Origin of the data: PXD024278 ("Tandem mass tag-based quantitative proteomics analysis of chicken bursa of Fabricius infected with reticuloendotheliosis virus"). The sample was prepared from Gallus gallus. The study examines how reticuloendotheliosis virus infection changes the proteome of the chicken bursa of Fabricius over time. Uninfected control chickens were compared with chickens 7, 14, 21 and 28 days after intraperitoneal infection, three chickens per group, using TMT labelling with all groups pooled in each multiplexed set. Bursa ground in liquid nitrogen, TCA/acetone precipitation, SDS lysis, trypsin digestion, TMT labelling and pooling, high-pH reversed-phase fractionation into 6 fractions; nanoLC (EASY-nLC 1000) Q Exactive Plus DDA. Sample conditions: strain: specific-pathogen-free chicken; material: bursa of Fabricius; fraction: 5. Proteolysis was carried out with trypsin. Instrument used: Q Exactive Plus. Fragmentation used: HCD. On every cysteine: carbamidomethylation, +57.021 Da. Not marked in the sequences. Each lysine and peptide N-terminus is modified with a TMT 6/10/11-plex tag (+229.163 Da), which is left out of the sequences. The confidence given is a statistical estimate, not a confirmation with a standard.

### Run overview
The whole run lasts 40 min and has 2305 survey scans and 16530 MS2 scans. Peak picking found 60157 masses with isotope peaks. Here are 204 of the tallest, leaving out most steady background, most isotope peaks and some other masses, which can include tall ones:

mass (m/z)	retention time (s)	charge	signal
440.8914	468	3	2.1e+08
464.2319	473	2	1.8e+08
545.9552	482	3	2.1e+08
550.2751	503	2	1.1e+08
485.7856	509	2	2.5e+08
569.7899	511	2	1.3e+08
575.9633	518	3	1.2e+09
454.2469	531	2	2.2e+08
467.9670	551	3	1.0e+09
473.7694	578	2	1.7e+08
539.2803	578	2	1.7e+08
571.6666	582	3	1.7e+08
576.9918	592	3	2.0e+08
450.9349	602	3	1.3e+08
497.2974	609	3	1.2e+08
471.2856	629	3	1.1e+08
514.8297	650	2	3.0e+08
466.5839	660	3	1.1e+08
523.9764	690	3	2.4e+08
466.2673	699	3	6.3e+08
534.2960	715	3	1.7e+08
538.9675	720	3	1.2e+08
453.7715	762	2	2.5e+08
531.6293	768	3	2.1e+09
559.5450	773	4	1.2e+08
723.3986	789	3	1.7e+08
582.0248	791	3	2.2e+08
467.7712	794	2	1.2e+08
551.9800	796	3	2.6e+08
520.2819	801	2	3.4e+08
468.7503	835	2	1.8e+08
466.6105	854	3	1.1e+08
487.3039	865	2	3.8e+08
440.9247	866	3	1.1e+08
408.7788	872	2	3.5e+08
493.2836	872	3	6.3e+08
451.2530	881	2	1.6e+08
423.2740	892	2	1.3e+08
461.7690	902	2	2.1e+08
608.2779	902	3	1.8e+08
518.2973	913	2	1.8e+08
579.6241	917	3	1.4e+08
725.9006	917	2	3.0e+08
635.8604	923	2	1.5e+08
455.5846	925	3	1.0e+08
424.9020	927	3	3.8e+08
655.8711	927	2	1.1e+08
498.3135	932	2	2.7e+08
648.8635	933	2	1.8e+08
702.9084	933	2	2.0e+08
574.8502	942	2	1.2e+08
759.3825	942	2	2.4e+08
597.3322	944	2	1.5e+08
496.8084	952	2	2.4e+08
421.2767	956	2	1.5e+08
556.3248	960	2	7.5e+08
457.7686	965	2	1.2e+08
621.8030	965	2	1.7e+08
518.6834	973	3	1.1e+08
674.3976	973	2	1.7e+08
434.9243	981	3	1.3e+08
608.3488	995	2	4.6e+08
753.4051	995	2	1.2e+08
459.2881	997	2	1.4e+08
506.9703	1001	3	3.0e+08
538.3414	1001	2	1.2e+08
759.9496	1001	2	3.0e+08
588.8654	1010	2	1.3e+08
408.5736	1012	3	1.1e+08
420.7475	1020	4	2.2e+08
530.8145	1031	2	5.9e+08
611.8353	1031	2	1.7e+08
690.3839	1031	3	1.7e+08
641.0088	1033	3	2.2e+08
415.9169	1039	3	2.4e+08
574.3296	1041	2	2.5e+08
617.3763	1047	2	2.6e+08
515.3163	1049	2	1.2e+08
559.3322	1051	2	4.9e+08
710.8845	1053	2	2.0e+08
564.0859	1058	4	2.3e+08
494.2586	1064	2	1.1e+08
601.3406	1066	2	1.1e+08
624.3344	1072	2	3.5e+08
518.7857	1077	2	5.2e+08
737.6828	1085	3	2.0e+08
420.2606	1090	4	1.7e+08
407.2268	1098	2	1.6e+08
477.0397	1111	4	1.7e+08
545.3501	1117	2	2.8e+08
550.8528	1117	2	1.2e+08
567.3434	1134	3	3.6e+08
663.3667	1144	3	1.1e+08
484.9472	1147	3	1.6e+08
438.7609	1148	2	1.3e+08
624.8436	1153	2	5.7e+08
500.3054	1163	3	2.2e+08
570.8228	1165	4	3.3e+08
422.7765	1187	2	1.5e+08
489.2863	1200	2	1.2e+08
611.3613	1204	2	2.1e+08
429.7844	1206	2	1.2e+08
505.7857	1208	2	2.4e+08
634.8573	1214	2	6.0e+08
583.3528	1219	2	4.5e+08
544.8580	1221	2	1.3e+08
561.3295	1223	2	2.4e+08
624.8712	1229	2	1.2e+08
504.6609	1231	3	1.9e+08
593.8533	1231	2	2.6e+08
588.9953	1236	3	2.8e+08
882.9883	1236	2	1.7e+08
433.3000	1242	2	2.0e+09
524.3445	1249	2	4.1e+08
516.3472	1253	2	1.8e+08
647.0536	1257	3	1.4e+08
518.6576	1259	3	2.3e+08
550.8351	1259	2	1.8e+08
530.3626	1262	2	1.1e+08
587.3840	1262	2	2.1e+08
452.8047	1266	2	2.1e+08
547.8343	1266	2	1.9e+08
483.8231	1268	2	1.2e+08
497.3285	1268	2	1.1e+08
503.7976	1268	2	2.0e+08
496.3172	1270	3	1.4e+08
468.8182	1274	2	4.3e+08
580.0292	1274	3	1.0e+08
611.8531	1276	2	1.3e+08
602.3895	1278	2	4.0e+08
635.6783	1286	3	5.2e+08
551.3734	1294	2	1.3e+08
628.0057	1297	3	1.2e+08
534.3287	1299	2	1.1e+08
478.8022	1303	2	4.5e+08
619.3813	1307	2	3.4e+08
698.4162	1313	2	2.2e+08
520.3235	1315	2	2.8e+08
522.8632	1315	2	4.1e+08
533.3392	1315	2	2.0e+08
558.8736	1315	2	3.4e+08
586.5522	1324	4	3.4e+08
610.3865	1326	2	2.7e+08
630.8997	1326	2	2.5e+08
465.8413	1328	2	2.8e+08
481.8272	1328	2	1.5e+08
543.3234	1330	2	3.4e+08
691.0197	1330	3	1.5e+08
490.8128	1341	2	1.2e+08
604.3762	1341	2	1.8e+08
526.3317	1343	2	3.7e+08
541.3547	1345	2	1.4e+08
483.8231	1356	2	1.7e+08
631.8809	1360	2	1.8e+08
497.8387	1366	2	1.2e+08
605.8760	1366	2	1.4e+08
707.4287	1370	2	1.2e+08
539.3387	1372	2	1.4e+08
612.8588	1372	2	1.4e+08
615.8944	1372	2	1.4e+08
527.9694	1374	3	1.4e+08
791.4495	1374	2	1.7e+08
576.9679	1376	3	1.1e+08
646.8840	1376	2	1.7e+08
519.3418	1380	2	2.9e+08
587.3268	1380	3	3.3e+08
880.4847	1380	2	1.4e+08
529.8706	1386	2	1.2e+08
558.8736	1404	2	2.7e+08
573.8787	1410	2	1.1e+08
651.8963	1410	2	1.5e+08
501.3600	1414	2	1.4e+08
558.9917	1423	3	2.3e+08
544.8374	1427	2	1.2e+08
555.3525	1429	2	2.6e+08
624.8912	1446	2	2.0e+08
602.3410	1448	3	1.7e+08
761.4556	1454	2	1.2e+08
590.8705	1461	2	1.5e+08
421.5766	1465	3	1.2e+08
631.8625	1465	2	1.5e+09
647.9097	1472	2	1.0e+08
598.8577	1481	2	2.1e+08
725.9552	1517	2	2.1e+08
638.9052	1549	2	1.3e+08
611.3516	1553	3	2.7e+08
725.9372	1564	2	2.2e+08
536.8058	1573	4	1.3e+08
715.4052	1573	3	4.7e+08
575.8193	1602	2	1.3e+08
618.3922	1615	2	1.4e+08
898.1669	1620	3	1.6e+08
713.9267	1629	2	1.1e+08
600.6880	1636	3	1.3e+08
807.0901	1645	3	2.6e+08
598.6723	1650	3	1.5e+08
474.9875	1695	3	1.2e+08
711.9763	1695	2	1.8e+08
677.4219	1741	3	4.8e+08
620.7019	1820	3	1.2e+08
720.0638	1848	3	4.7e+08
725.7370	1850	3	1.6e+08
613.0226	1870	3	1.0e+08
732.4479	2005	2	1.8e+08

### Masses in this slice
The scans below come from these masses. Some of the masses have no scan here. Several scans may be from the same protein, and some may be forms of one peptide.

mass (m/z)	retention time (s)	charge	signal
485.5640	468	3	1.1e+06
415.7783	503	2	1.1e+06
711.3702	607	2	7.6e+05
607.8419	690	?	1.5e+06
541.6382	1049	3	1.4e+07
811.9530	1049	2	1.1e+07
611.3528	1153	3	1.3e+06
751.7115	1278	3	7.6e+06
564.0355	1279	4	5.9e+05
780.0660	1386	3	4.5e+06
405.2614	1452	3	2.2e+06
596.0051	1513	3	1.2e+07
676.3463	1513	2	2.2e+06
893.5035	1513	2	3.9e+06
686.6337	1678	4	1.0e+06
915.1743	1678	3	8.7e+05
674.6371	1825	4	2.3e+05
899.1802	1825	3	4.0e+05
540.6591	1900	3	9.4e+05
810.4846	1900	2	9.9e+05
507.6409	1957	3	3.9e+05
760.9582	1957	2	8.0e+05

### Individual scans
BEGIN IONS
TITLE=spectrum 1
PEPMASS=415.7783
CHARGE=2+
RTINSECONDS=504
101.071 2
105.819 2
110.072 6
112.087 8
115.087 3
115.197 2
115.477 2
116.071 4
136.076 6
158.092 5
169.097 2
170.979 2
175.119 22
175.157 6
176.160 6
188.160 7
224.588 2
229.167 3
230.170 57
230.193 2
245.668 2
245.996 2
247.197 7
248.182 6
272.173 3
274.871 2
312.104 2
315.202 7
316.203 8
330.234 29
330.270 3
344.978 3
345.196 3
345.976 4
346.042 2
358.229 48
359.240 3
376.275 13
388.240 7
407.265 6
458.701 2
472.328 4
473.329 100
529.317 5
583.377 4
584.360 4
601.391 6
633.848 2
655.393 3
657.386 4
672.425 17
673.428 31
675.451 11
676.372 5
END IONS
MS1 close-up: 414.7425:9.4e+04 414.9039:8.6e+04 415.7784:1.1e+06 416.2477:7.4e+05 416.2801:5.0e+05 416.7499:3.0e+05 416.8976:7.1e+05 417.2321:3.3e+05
Annotated peaks: none made
Best candidate: unidentified

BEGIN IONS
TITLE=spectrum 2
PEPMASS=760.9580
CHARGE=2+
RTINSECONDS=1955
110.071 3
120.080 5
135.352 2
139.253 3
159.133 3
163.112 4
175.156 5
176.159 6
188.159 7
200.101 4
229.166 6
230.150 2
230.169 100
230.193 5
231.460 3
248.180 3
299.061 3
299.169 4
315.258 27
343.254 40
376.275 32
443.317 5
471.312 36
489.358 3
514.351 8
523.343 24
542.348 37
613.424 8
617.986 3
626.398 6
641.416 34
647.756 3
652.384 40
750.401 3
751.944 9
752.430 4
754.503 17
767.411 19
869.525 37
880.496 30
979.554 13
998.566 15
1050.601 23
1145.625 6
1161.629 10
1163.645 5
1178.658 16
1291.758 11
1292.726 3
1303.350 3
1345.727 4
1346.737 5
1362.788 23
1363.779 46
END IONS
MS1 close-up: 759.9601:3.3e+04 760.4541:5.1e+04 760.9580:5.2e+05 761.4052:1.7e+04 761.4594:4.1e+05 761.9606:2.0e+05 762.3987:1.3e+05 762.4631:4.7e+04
Annotated peaks: 120.08 immonium F, 200.10 internal QA, 230.17 tag ion, 299.17 internal QAV, 315.26 a1, 343.25 b1, 376.28 y1, 443.32 a2, 471.31 b2, 514.35 a3, 523.34 y2, 542.35 b3, 613.42 a4, 641.42 b4, 652.38 y3, 751.94 p-H2O²⁺, 754.50 b5, 767.41 y4, 869.53 b6, 880.50 y5, 979.55 y6, 998.57 b7, 1050.60 y7, 1161.63 y8-NH3, 1178.66 y8
Best candidate: LQAVLDEFK
Confidence in the match: 0.99
Close rivals: none
Source protein: TATA-box binding protein associated factor 7 (TAF7, F1NI87)

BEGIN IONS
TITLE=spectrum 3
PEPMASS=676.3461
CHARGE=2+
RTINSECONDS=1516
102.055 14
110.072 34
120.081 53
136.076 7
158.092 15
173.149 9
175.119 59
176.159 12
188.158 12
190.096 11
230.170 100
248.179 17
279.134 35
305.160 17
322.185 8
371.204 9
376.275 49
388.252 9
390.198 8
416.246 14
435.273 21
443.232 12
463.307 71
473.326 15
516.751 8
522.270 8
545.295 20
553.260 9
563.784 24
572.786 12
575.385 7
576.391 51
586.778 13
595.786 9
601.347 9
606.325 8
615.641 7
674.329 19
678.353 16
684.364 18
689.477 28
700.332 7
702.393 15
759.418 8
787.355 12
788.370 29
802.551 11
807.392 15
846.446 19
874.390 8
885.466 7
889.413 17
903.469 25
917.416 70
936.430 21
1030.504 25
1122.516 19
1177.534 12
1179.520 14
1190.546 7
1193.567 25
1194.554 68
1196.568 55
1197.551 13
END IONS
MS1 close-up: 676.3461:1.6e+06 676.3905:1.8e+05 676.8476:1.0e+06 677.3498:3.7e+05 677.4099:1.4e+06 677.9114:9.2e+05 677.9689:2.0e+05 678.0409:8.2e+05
Annotated peaks: 102.06 immonium E, 120.08 immonium F, 158.09 y1-NH3, 175.12 y1, 230.17 tag ion, 305.16 y2-NH3, 322.19 y2, 388.25 a1, 390.20 internal ELF, 416.25 b1, 435.27 y3, 545.30 b2, 674.33 b3, 678.35 y5, 788.37 b4, 807.39 y6, 917.42 b5, 936.43 y7, 1030.50 b6
Best candidate: WEENELFR
Confidence in the match: 0.99
Close rivals: none
Source protein: Cytoskeleton associated protein 4 (A0A8V0YFA7)

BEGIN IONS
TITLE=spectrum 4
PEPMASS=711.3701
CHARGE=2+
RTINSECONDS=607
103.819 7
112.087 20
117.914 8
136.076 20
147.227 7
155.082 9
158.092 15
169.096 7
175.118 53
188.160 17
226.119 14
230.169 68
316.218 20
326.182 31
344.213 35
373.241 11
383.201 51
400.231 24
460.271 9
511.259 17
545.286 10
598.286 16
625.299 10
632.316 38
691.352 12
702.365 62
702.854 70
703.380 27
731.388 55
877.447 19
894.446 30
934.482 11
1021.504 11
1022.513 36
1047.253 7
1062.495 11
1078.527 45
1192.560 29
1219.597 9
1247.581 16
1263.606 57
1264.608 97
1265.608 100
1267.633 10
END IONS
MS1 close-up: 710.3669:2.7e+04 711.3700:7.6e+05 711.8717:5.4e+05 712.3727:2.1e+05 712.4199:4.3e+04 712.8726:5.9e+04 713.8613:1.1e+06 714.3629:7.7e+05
Annotated peaks: 112.09 immonium R-NH3, 136.08 immonium Y, 155.08 internal GP, 158.09 y1-NH3, 169.10 internal PA, 175.12 y1, 226.12 internal GPA, 230.17 tag ion, 316.22 a1, 326.18 y3-NH3, 344.21 b1, 373.24 a2, 383.20 y4-NH3, 400.23 y4, 460.27 a3, 511.26 y10²⁺, 545.29 b4, 632.32 b5, 691.35 y6, 702.37 p-H2O²⁺, 702.85 p-NH3²⁺, 731.39 b6, 877.45 y8, 894.45 b7, 934.48 y9, 1021.50 y10, 1022.51 b8, 1062.50 b9-NH3, 1078.53 y11
Best candidate: NGSGSVYQGPAR
Confidence in the match: 0.99
Close rivals: none
Source protein: Peroxisomal multifunctional enzyme type 2 (HSD17B4, O42484)

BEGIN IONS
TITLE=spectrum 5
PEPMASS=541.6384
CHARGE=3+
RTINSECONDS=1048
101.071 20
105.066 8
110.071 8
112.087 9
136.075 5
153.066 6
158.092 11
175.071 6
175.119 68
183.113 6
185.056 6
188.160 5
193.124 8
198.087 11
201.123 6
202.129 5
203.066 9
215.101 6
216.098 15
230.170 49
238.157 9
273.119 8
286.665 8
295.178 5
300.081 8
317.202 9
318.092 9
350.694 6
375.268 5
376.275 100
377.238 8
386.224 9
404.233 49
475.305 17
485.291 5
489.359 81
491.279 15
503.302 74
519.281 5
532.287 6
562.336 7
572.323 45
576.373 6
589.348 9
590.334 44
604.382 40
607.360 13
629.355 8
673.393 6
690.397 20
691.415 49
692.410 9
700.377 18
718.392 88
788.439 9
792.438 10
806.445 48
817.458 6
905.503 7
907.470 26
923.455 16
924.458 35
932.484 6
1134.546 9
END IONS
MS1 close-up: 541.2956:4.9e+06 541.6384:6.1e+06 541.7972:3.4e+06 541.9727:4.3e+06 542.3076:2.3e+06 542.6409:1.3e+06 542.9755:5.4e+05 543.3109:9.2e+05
Annotated peaks: 101.07 immonium Q, 175.07 internal DS-CO, 185.06 internal DS-H2O, 198.09 internal SQ-H2O, 203.07 internal DS, 215.10 internal VD, 216.10 internal SQ, 230.17 tag ion, 300.08 internal DSD-H2O, 317.20 b1, 318.09 internal DSD, 376.28 y1, 386.22 b2-H2O, 404.23 b2, 475.31 a3, 485.29 b3-H2O, 489.36 y2, 503.30 b3, 562.34 a4, 572.32 b4-H2O, 590.33 b4, 604.38 y3, 690.40 a5, 691.42 y4, 700.38 b5-H2O, 718.39 b5, 788.44 y5-H2O, 806.45 y5, 817.46 b6, 932.48 b7, 1134.55 b9
Best candidate: SSVSQVDSDLK
Confidence in the match: 0.99
Close rivals: none
Source protein: Cytoskeleton associated protein 4 (A0A8V0YFA7)

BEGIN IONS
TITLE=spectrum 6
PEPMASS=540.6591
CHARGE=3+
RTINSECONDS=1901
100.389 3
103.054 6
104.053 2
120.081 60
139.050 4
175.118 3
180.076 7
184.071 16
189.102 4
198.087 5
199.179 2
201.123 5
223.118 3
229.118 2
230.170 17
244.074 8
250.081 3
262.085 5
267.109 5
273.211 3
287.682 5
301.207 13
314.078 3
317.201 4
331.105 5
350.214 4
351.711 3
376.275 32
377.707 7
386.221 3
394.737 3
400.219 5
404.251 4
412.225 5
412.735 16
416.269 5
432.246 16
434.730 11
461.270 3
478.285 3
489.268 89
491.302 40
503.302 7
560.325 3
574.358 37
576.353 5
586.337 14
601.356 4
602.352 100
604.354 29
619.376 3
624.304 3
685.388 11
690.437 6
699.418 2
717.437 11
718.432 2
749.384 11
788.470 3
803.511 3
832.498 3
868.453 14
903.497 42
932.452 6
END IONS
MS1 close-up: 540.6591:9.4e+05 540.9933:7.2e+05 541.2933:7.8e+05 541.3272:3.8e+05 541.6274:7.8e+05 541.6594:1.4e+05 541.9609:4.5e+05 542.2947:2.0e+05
Annotated peaks: 230.17 tag ion, 317.20 b1, 376.28 y1, 416.27 b2, 491.30 y2, 503.30 b3, 576.35 a4, 586.34 b4-H2O, 604.35 b4, 699.42 b5-H2O, 717.44 b5, 788.47 b6, 832.50 y5, 903.50 b7
Best candidate: SVSTIADLLDK
Confidence in the match: 0.99
Close rivals: none
Source protein: Peroxisomal multifunctional enzyme type 2 (HSD17B4, O42484)

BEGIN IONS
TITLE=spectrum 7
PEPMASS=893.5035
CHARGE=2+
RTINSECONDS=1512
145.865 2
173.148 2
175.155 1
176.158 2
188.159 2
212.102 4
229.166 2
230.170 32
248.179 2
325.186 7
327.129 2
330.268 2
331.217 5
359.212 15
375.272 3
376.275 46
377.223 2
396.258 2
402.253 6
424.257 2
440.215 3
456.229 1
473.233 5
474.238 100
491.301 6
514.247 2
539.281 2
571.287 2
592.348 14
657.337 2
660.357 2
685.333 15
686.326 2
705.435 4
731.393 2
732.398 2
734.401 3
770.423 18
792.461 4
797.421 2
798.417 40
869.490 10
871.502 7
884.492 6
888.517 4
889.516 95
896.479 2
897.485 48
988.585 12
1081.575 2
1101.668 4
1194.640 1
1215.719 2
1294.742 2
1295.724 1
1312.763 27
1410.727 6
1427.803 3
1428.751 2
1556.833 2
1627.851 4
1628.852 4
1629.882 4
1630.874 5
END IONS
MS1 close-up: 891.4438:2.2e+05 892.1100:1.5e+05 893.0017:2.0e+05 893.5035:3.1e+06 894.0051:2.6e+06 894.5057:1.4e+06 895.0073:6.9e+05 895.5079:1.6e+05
Annotated peaks: 212.10 internal PN, 230.17 tag ion, 325.19 internal PNL, 327.13 internal DPN, 331.22 a1, 359.21 b1, 376.28 y1, 424.26 internal PNLV, 440.22 internal DPNL, 456.23 b2-H2O, 474.24 b2, 491.30 y2, 514.25 internal PSITD, 571.29 b3, 592.35 y3, 657.34 a4, 685.33 b4, 705.44 y4, 770.42 a5, 792.46 y5, 798.42 b5, 869.49 a6, 871.50 y6-H2O, 884.49 p-H2O²⁺, 889.52 y6, 897.49 b6, 988.59 y7, 1081.58 b8, 1101.67 y8, 1215.72 y9, 1294.74 y10-H2O, 1312.76 y10, 1410.73 b11, 1427.80 y11
Best candidate: EDPNLVPSITDK
Confidence in the match: 0.99
Close rivals: none
Source protein: Cytochrome c oxidase subunit 5B, mitochondrial (COX5B, A0A8V0Z2Y8)

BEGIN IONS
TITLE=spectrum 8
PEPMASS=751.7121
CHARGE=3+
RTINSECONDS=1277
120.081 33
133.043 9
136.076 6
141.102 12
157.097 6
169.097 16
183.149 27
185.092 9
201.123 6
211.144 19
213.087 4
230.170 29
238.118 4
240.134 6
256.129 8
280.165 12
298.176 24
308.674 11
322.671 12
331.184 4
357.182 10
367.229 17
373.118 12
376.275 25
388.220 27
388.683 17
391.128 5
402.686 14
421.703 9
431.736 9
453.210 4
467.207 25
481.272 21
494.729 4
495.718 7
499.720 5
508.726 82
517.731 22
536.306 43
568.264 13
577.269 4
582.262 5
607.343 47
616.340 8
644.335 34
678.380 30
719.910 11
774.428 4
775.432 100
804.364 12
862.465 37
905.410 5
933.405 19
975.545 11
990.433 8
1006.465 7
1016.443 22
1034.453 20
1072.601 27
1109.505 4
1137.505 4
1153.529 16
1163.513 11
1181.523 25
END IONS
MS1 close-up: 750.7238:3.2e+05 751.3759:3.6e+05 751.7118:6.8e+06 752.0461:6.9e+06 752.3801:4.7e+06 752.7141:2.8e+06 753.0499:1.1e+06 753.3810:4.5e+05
Annotated peaks: 120.08 immonium F, 133.04 immonium C(cam), 136.08 immonium Y, 141.10 internal PA-CO, 157.10 internal SP-CO, 169.10 internal PA, 183.15 internal PL-CO, 185.09 internal SP, 201.12 internal LS, 211.14 internal PL, 230.17 tag ion, 238.12 internal SPA-H2O, 240.13 internal PAA, 256.13 internal SPA, 280.17 internal PLS-H2O, 298.18 internal PLS, 322.67 b3²⁺, 367.23 b1, 373.12 internal CET-H2O, 376.28 y1, 388.22 y5²⁺, 391.13 internal CET, 402.69 b4²⁺, 431.74 y6²⁺, 467.21 b5²⁺, 481.27 b2, 508.73 b6-H2O²⁺, 517.73 b6²⁺, 536.31 y2, 582.26 b7-H2O²⁺, 607.34 y3, 616.34 a3, 644.34 b3, 678.38 y4, 775.43 y5, 804.36 b4, 862.47 y6, 905.41 a5, 933.41 b5, 975.55 y7, 1006.47 a6, 1016.44 b6-H2O, 1034.45 b6, 1072.60 y8, 1153.53 a7, 1163.51 b7-H2O, 1181.52 b7
Best candidate: HNYCETFPLSPAACK
Confidence in the match: 0.99
Close rivals: none
Source protein: Bifunctional arginine demethylase and lysyl-hydroxylase JMJD6 (JMJD6, Q5ZMK5)

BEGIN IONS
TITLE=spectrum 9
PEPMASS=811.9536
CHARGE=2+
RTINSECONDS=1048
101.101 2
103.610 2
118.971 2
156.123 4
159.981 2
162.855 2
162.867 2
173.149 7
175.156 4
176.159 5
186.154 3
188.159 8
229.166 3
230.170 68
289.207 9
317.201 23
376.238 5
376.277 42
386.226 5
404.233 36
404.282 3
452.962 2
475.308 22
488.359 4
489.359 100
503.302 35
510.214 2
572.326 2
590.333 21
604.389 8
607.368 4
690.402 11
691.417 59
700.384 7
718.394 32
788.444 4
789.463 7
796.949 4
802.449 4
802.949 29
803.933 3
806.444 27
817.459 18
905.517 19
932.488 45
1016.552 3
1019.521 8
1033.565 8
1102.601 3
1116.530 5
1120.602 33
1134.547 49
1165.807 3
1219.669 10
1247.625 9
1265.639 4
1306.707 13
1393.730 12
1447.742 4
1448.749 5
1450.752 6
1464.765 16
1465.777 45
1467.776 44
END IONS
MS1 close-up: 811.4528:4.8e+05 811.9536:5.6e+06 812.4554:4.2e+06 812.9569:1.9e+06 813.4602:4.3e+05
The same neutral mass as scan 5, at another charge and at about the same time. Shared peaks include that scan's b6, b7, b9, y1, y2, y3, y4 and y5.
Annotated peaks: 230.17 tag ion, 289.21 a1, 317.20 b1, 376.24 a2, 376.28 y1, 386.23 b2-H2O, 404.23 b2, 475.31 a3, 489.36 y2, 503.30 b3, 572.33 b4-H2O, 590.33 b4, 604.39 y3, 690.40 a5, 691.42 y4, 700.38 b5-H2O, 718.39 b5, 789.46 a6, 802.95 p-H2O²⁺, 806.44 y5, 817.46 b6, 905.52 y6, 932.49 b7, 1016.55 y7-NH3, 1019.52 b8, 1033.57 y7, 1102.60 y8-H2O, 1116.53 b9-H2O, 1120.60 y8, 1134.55 b9, 1219.67 y9, 1247.63 b10, 1306.71 y10
Best candidate: SSVSQVDSDLK
Confidence in the match: 0.99
Close rivals: none
Source protein: Cytoskeleton associated protein 4 (A0A8V0YFA7)

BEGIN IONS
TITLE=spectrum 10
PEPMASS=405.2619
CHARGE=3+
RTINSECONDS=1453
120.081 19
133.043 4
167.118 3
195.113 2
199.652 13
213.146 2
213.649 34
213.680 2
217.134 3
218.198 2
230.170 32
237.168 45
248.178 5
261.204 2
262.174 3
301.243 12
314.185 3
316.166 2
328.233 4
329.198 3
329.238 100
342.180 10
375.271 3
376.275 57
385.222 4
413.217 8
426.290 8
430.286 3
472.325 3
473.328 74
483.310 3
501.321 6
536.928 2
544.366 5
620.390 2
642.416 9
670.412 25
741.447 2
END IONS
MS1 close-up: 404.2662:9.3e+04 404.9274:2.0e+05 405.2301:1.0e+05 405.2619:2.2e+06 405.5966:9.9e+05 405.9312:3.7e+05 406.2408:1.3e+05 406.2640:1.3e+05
Annotated peaks: 167.12 internal PP-CO, 195.11 internal PP, 230.17 tag ion, 237.17 y2²⁺, 301.24 a1, 329.24 b1, 376.28 y1, 430.29 b2, 473.33 y2
Best candidate: VTVNPPK via the M+1 peak
Confidence in the match: 0.45
Close rivals: anything else 0.55
Source protein: Peroxisomal multifunctional enzyme type 2 (HSD17B4, O42484), if the peptide is right

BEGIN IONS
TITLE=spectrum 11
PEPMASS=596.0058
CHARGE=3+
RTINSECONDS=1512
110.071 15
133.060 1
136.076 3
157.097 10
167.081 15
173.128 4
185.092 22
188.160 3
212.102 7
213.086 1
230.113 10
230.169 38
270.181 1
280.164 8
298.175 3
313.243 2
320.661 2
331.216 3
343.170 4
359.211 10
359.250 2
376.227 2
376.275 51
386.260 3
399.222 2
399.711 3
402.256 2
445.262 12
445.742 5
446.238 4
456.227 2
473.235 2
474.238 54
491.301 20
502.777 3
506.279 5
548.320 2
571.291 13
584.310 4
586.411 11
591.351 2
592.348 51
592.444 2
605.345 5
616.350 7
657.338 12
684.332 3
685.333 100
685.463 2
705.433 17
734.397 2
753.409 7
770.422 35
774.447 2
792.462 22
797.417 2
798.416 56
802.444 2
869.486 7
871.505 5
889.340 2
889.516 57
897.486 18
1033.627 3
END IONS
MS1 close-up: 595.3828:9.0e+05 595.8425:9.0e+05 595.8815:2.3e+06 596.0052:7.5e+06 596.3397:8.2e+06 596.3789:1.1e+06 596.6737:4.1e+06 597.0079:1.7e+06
Same neutral mass as scan 7, at another charge and at about the same time. Shared peaks include scan 7's b5, b6, y1, y2, y3, y4, y5 and y6.
Annotated peaks: 157.10 internal PS-CO, 167.08 internal PS-H2O, 185.09 internal PS, 212.10 internal PN, 213.09 internal DP, 230.17 tag ion, 280.16 internal PSI-H2O, 298.18 internal PSI, 331.22 a1, 359.21 b1, 359.25 y1-NH3, 376.28 y1, 399.22 internal PSIT, 445.26 y6²⁺, 456.23 b2-H2O, 474.24 b2, 491.30 y2, 571.29 b3, 592.35 y3, 657.34 a4, 685.33 b4, 705.43 y4, 770.42 a5, 774.45 y5-H2O, 792.46 y5, 798.42 b5, 869.49 a6, 871.51 y6-H2O, 889.52 y6, 897.49 b6
Best candidate: EDPNLVPSITDK
Confidence in the match: 0.99
Close rivals: none
Source protein: Cytochrome c oxidase subunit 5B, mitochondrial (COX5B, A0A8V0Z2Y8)

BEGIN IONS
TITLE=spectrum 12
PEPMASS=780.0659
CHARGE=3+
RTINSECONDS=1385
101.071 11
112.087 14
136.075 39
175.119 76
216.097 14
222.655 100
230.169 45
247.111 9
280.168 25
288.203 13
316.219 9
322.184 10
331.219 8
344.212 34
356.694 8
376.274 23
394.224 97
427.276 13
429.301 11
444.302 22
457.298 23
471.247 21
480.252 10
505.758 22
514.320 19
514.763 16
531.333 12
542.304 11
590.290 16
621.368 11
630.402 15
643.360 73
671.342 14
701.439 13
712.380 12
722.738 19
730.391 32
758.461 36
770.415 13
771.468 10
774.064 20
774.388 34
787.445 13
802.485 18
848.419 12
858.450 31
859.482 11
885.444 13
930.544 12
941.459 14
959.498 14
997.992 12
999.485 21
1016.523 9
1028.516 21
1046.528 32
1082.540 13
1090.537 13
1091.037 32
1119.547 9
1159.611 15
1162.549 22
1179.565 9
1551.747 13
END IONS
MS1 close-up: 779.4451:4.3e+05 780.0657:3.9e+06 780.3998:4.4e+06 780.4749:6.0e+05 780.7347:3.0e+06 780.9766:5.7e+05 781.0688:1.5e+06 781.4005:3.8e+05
Annotated peaks: 101.07 immonium Q, 112.09 immonium R-NH3, 136.08 immonium Y, 175.12 y1, 216.10 internal SQ, 222.66 y3²⁺, 230.17 tag ion, 280.17 y4²⁺, 316.22 a1, 331.22 y2, 344.21 b1, 394.22 y6²⁺, 427.28 y3-NH3, 429.30 a2, 444.30 y3, 457.30 b2, 514.32 b3, 542.30 y4-NH3, 590.29 y9²⁺, 643.36 b4, 671.34 y5-NH3, 712.38 b5-H2O, 730.39 b5, 770.42 y6-NH3, 774.06 p-H2O³⁺, 774.39 p-NH3³⁺, 787.45 y6, 848.42 y14²⁺, 858.45 b6, 885.44 y7-NH3, 941.46 y16²⁺, 959.50 b7, 997.99 y17²⁺, 999.49 y8-NH3, 1016.52 y8, 1028.52 b8-H2O, 1046.53 b8, 1082.54 b17²⁺, 1159.61 b9, 1162.55 y9-NH3, 1179.57 y9, 1551.75 b12
Best candidate: NLGESQTSLYNDVEDLRR
Confidence in the match: 0.99
Close rivals: none
Source protein: Cytoskeleton associated protein 4 (A0A8V0YFA7)

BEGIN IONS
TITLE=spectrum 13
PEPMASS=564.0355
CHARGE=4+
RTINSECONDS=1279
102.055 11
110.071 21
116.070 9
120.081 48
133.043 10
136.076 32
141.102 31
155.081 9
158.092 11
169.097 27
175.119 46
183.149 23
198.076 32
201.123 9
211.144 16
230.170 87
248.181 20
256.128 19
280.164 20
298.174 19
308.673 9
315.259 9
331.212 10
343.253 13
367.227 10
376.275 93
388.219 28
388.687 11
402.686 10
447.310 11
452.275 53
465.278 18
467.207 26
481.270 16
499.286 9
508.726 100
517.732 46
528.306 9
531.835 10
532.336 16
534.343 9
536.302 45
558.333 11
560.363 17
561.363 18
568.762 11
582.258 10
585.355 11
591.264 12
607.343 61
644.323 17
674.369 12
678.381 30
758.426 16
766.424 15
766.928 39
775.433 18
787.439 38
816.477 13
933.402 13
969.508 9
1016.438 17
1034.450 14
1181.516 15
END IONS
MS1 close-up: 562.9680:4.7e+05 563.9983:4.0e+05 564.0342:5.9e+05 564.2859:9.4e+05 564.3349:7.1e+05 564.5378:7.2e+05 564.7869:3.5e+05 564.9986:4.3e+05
The same neutral mass as scan 8, in a different charge state and at about the same time. Shared peaks include scan 8's b6²⁺, b7, y1, y2, y3, y4, y5 and y5²⁺.
Annotated peaks: 102.06 immonium E, 110.07 immonium H, 120.08 immonium F, 133.04 immonium C(cam), 136.08 immonium Y, 141.10 internal PA-CO, 169.10 internal PA, 183.15 internal PL-CO, 201.12 internal LS, 211.14 internal PL, 230.17 tag ion, 256.13 internal SPA, 280.16 internal PLS-H2O, 298.17 internal PLS, 367.23 b1, 376.28 y1, 388.22 y5²⁺, 402.69 b4²⁺, 467.21 b5²⁺, 481.27 b2, 508.73 b6-H2O²⁺, 517.73 b6²⁺, 536.30 y2, 582.26 b7-H2O²⁺, 591.26 b7²⁺, 607.34 y3, 644.32 b3, 678.38 y4, 775.43 y5, 933.40 b5, 1016.44 b6-H2O, 1034.45 b6, 1181.52 b7
Best candidate: HNYCETFPLSPAACK
Confidence in the match: 0.99
Close rivals: none
Source protein: Bifunctional arginine demethylase and lysyl-hydroxylase JMJD6 (JMJD6, Q5ZMK5)

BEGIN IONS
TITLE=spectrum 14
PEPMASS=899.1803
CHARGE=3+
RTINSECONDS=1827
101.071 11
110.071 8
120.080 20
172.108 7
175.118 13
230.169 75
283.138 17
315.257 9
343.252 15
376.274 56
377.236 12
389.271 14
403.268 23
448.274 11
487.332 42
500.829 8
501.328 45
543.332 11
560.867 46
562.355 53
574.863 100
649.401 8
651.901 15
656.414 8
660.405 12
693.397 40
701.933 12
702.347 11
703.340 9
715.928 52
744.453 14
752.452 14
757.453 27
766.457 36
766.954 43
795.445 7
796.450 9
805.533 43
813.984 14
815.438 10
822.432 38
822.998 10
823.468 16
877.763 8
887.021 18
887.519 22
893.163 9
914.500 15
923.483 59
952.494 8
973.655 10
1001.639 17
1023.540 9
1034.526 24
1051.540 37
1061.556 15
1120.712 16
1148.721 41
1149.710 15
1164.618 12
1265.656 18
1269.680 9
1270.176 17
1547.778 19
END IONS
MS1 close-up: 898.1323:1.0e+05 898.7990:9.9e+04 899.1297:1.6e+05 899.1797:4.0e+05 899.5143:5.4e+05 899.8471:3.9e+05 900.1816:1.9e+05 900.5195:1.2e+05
Annotated peaks: 101.07 immonium Q, 120.08 immonium F, 230.17 tag ion, 283.14 internal PGQ, 376.27 y1, 377.24 b1, 403.27 b3²⁺, 448.27 b2, 501.33 b5²⁺, 562.36 y2, 574.86 b6²⁺, 651.90 b8²⁺, 693.40 y3, 715.93 b9²⁺, 757.45 b10-H2O²⁺, 766.46 b10²⁺, 766.95 b10²⁺ iso1, 805.53 b3, 813.98 b11-H2O²⁺, 822.43 y4, 823.00 b11²⁺, 887.02 b12²⁺, 887.52 b12²⁺ iso1, 893.16 p-H2O³⁺, 923.48 y5, 973.66 a5, 1001.64 b5, 1034.53 y6-NH3, 1051.54 y6, 1148.72 b6, 1164.62 y7, 1265.66 y8
Best candidate: FAKPVFPGQTLQTEMWK
Confidence in the match: 0.99
Close rivals: none
Source protein: Peroxisomal multifunctional enzyme type 2 (HSD17B4, O42484)

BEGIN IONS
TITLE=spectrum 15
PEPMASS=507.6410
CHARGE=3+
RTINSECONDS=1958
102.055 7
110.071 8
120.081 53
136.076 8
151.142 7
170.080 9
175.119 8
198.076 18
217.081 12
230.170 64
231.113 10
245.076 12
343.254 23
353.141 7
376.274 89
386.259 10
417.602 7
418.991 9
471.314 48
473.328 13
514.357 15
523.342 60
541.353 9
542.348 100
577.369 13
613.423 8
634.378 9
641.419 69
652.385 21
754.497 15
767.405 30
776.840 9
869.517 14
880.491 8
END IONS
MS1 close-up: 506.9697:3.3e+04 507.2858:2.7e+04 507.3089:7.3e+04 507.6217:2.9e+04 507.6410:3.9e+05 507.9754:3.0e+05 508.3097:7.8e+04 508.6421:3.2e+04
The same neutral mass as scan 2, in a different charge state and at about the same time. Shared peaks include that scan's b4, b5, b6, y1, y2, y3, y4 and y5.
Annotated peaks: 102.06 immonium E, 120.08 immonium F, 217.08 internal DE-CO, 230.17 tag ion, 245.08 internal DE, 343.25 b1, 376.27 y1, 471.31 b2, 514.36 a3, 523.34 y2, 542.35 b3, 613.42 a4, 634.38 y3-H2O, 641.42 b4, 652.39 y3, 754.50 b5, 767.41 y4, 869.52 b6, 880.49 y5
Best candidate: LQAVLDEFK
Confidence in the match: 0.99
Close rivals: none
Source protein: TATA-box binding protein associated factor 7 (TAF7, F1NI87)

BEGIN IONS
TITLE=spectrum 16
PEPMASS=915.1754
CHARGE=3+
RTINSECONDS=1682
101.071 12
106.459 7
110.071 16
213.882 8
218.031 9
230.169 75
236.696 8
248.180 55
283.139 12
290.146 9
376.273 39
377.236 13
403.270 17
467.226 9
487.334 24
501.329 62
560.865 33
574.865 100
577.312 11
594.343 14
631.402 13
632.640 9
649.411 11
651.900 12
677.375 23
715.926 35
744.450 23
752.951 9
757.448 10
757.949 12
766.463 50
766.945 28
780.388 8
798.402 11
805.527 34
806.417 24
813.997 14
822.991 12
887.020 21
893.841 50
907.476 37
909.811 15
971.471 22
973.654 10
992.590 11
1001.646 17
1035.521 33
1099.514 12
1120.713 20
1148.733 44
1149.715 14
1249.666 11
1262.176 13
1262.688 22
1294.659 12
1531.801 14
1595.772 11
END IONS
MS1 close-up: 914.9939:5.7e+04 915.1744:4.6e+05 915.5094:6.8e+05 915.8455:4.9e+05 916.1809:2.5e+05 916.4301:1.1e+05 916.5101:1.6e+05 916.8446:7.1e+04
Compared with scan 14, this peptide measures about 47.99 Da heavier. Recurring here: that scan's b6, b6²⁺, b8²⁺, b9²⁺, b10²⁺, b11²⁺, b12²⁺ and y1. Shifted by that mass: scan 14's y5 to 971.47, y6 to 1099.51.
Annotated peaks: 101.07 immonium Q, 230.17 tag ion, 283.14 internal PGQ, 376.27 y1, 377.24 b1, 403.27 b3²⁺, 501.33 b5²⁺, 574.87 b6²⁺, 577.31 y2-NH3, 594.34 y2, 651.90 b8²⁺, 677.38 y3-CH4SO, 715.93 b9²⁺, 757.45 b10-H2O²⁺, 757.95 b10-NH3²⁺, 766.46 b10²⁺, 798.40 y11²⁺, 805.53 b3, 806.42 y4-CH4SO, 814.00 b11-H2O²⁺, 822.99 b11²⁺, 887.02 b12²⁺, 893.84 p-CH4SO³⁺, 971.47 y5, 973.65 a5, 1001.65 b5, 1035.52 y6-CH4SO, 1099.51 y6, 1148.73 b6, 1595.77 y11
Best candidate: FAKPVFPGQTLQTEM[+15.9949]W[+31.9898]K
Confidence in the match: 0.90
Close rivals: none
Source protein: Peroxisomal multifunctional enzyme type 2 (HSD17B4, O42484)

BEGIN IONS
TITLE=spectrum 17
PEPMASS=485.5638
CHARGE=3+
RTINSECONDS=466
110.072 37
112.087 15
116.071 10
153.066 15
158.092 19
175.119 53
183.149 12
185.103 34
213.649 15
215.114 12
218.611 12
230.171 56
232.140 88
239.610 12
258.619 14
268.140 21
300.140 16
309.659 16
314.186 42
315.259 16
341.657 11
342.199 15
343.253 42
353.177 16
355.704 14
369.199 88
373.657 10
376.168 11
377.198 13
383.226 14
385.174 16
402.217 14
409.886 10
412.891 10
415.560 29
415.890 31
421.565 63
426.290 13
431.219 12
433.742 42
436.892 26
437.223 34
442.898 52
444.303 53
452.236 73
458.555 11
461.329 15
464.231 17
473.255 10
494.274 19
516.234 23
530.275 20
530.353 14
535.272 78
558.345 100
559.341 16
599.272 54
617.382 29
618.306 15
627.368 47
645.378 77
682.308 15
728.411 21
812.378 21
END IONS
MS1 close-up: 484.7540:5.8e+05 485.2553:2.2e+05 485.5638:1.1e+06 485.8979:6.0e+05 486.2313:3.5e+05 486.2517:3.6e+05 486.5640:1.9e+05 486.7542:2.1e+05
Annotated peaks: none made
Best candidate: unidentified

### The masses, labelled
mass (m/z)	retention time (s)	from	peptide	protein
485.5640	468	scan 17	not assigned	-
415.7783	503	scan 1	not assigned	-
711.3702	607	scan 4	NGSGSVYQGPAR	HSD17B4
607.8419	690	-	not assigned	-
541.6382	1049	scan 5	SSVSQVDSDLK	Cytoskeleton associated protein 4 (A0A8V0YFA7)
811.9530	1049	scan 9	SSVSQVDSDLK	Cytoskeleton associated protein 4 (A0A8V0YFA7)
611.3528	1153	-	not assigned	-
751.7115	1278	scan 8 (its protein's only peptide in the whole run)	HNYCETFPLSPAACK	JMJD6 (rests on one peptide)
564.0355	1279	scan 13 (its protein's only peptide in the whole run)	HNYCETFPLSPAACK	JMJD6 (rests on one peptide)
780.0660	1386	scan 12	NLGESQTSLYNDVEDLRR	Cytoskeleton associated protein 4 (A0A8V0YFA7)
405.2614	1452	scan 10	VTVNPPK via the M+1 peak (only a guess)	HSD17B4, if the peptide is right
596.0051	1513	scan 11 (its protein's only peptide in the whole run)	EDPNLVPSITDK	COX5B (rests on one peptide)
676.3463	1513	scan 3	WEENELFR	Cytoskeleton associated protein 4 (A0A8V0YFA7)
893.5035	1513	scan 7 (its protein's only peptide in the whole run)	EDPNLVPSITDK	COX5B (rests on one peptide)
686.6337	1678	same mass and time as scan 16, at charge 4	FAKPVFPGQTLQTEM[+15.9949]W[+31.9898]K	HSD17B4
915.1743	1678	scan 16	FAKPVFPGQTLQTEM[+15.9949]W[+31.9898]K	HSD17B4
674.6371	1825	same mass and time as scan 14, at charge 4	FAKPVFPGQTLQTEMWK	HSD17B4
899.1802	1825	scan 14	FAKPVFPGQTLQTEMWK	HSD17B4
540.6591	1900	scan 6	SVSTIADLLDK	HSD17B4
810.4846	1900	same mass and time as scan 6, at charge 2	SVSTIADLLDK	HSD17B4
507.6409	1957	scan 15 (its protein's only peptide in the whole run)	LQAVLDEFK	TAF7 (rests on one peptide)
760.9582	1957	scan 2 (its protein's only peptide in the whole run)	LQAVLDEFK	TAF7 (rests on one peptide)

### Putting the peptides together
- Scans 3, 5, 9 and 12: 3 peptides of Cytoskeleton associated protein 4 (A0A8V0YFA7). These scans cover residues 213-220, 299-316 and 369-379 of its 430 residues.
- Scans 4, 6, 14 and 16: 3 peptides of Peroxisomal multifunctional enzyme type 2 (HSD17B4, O42484). These scans cover residues 425-435, 563-579 and 669-680 of its 735 residues. Scan 10 may belong here too.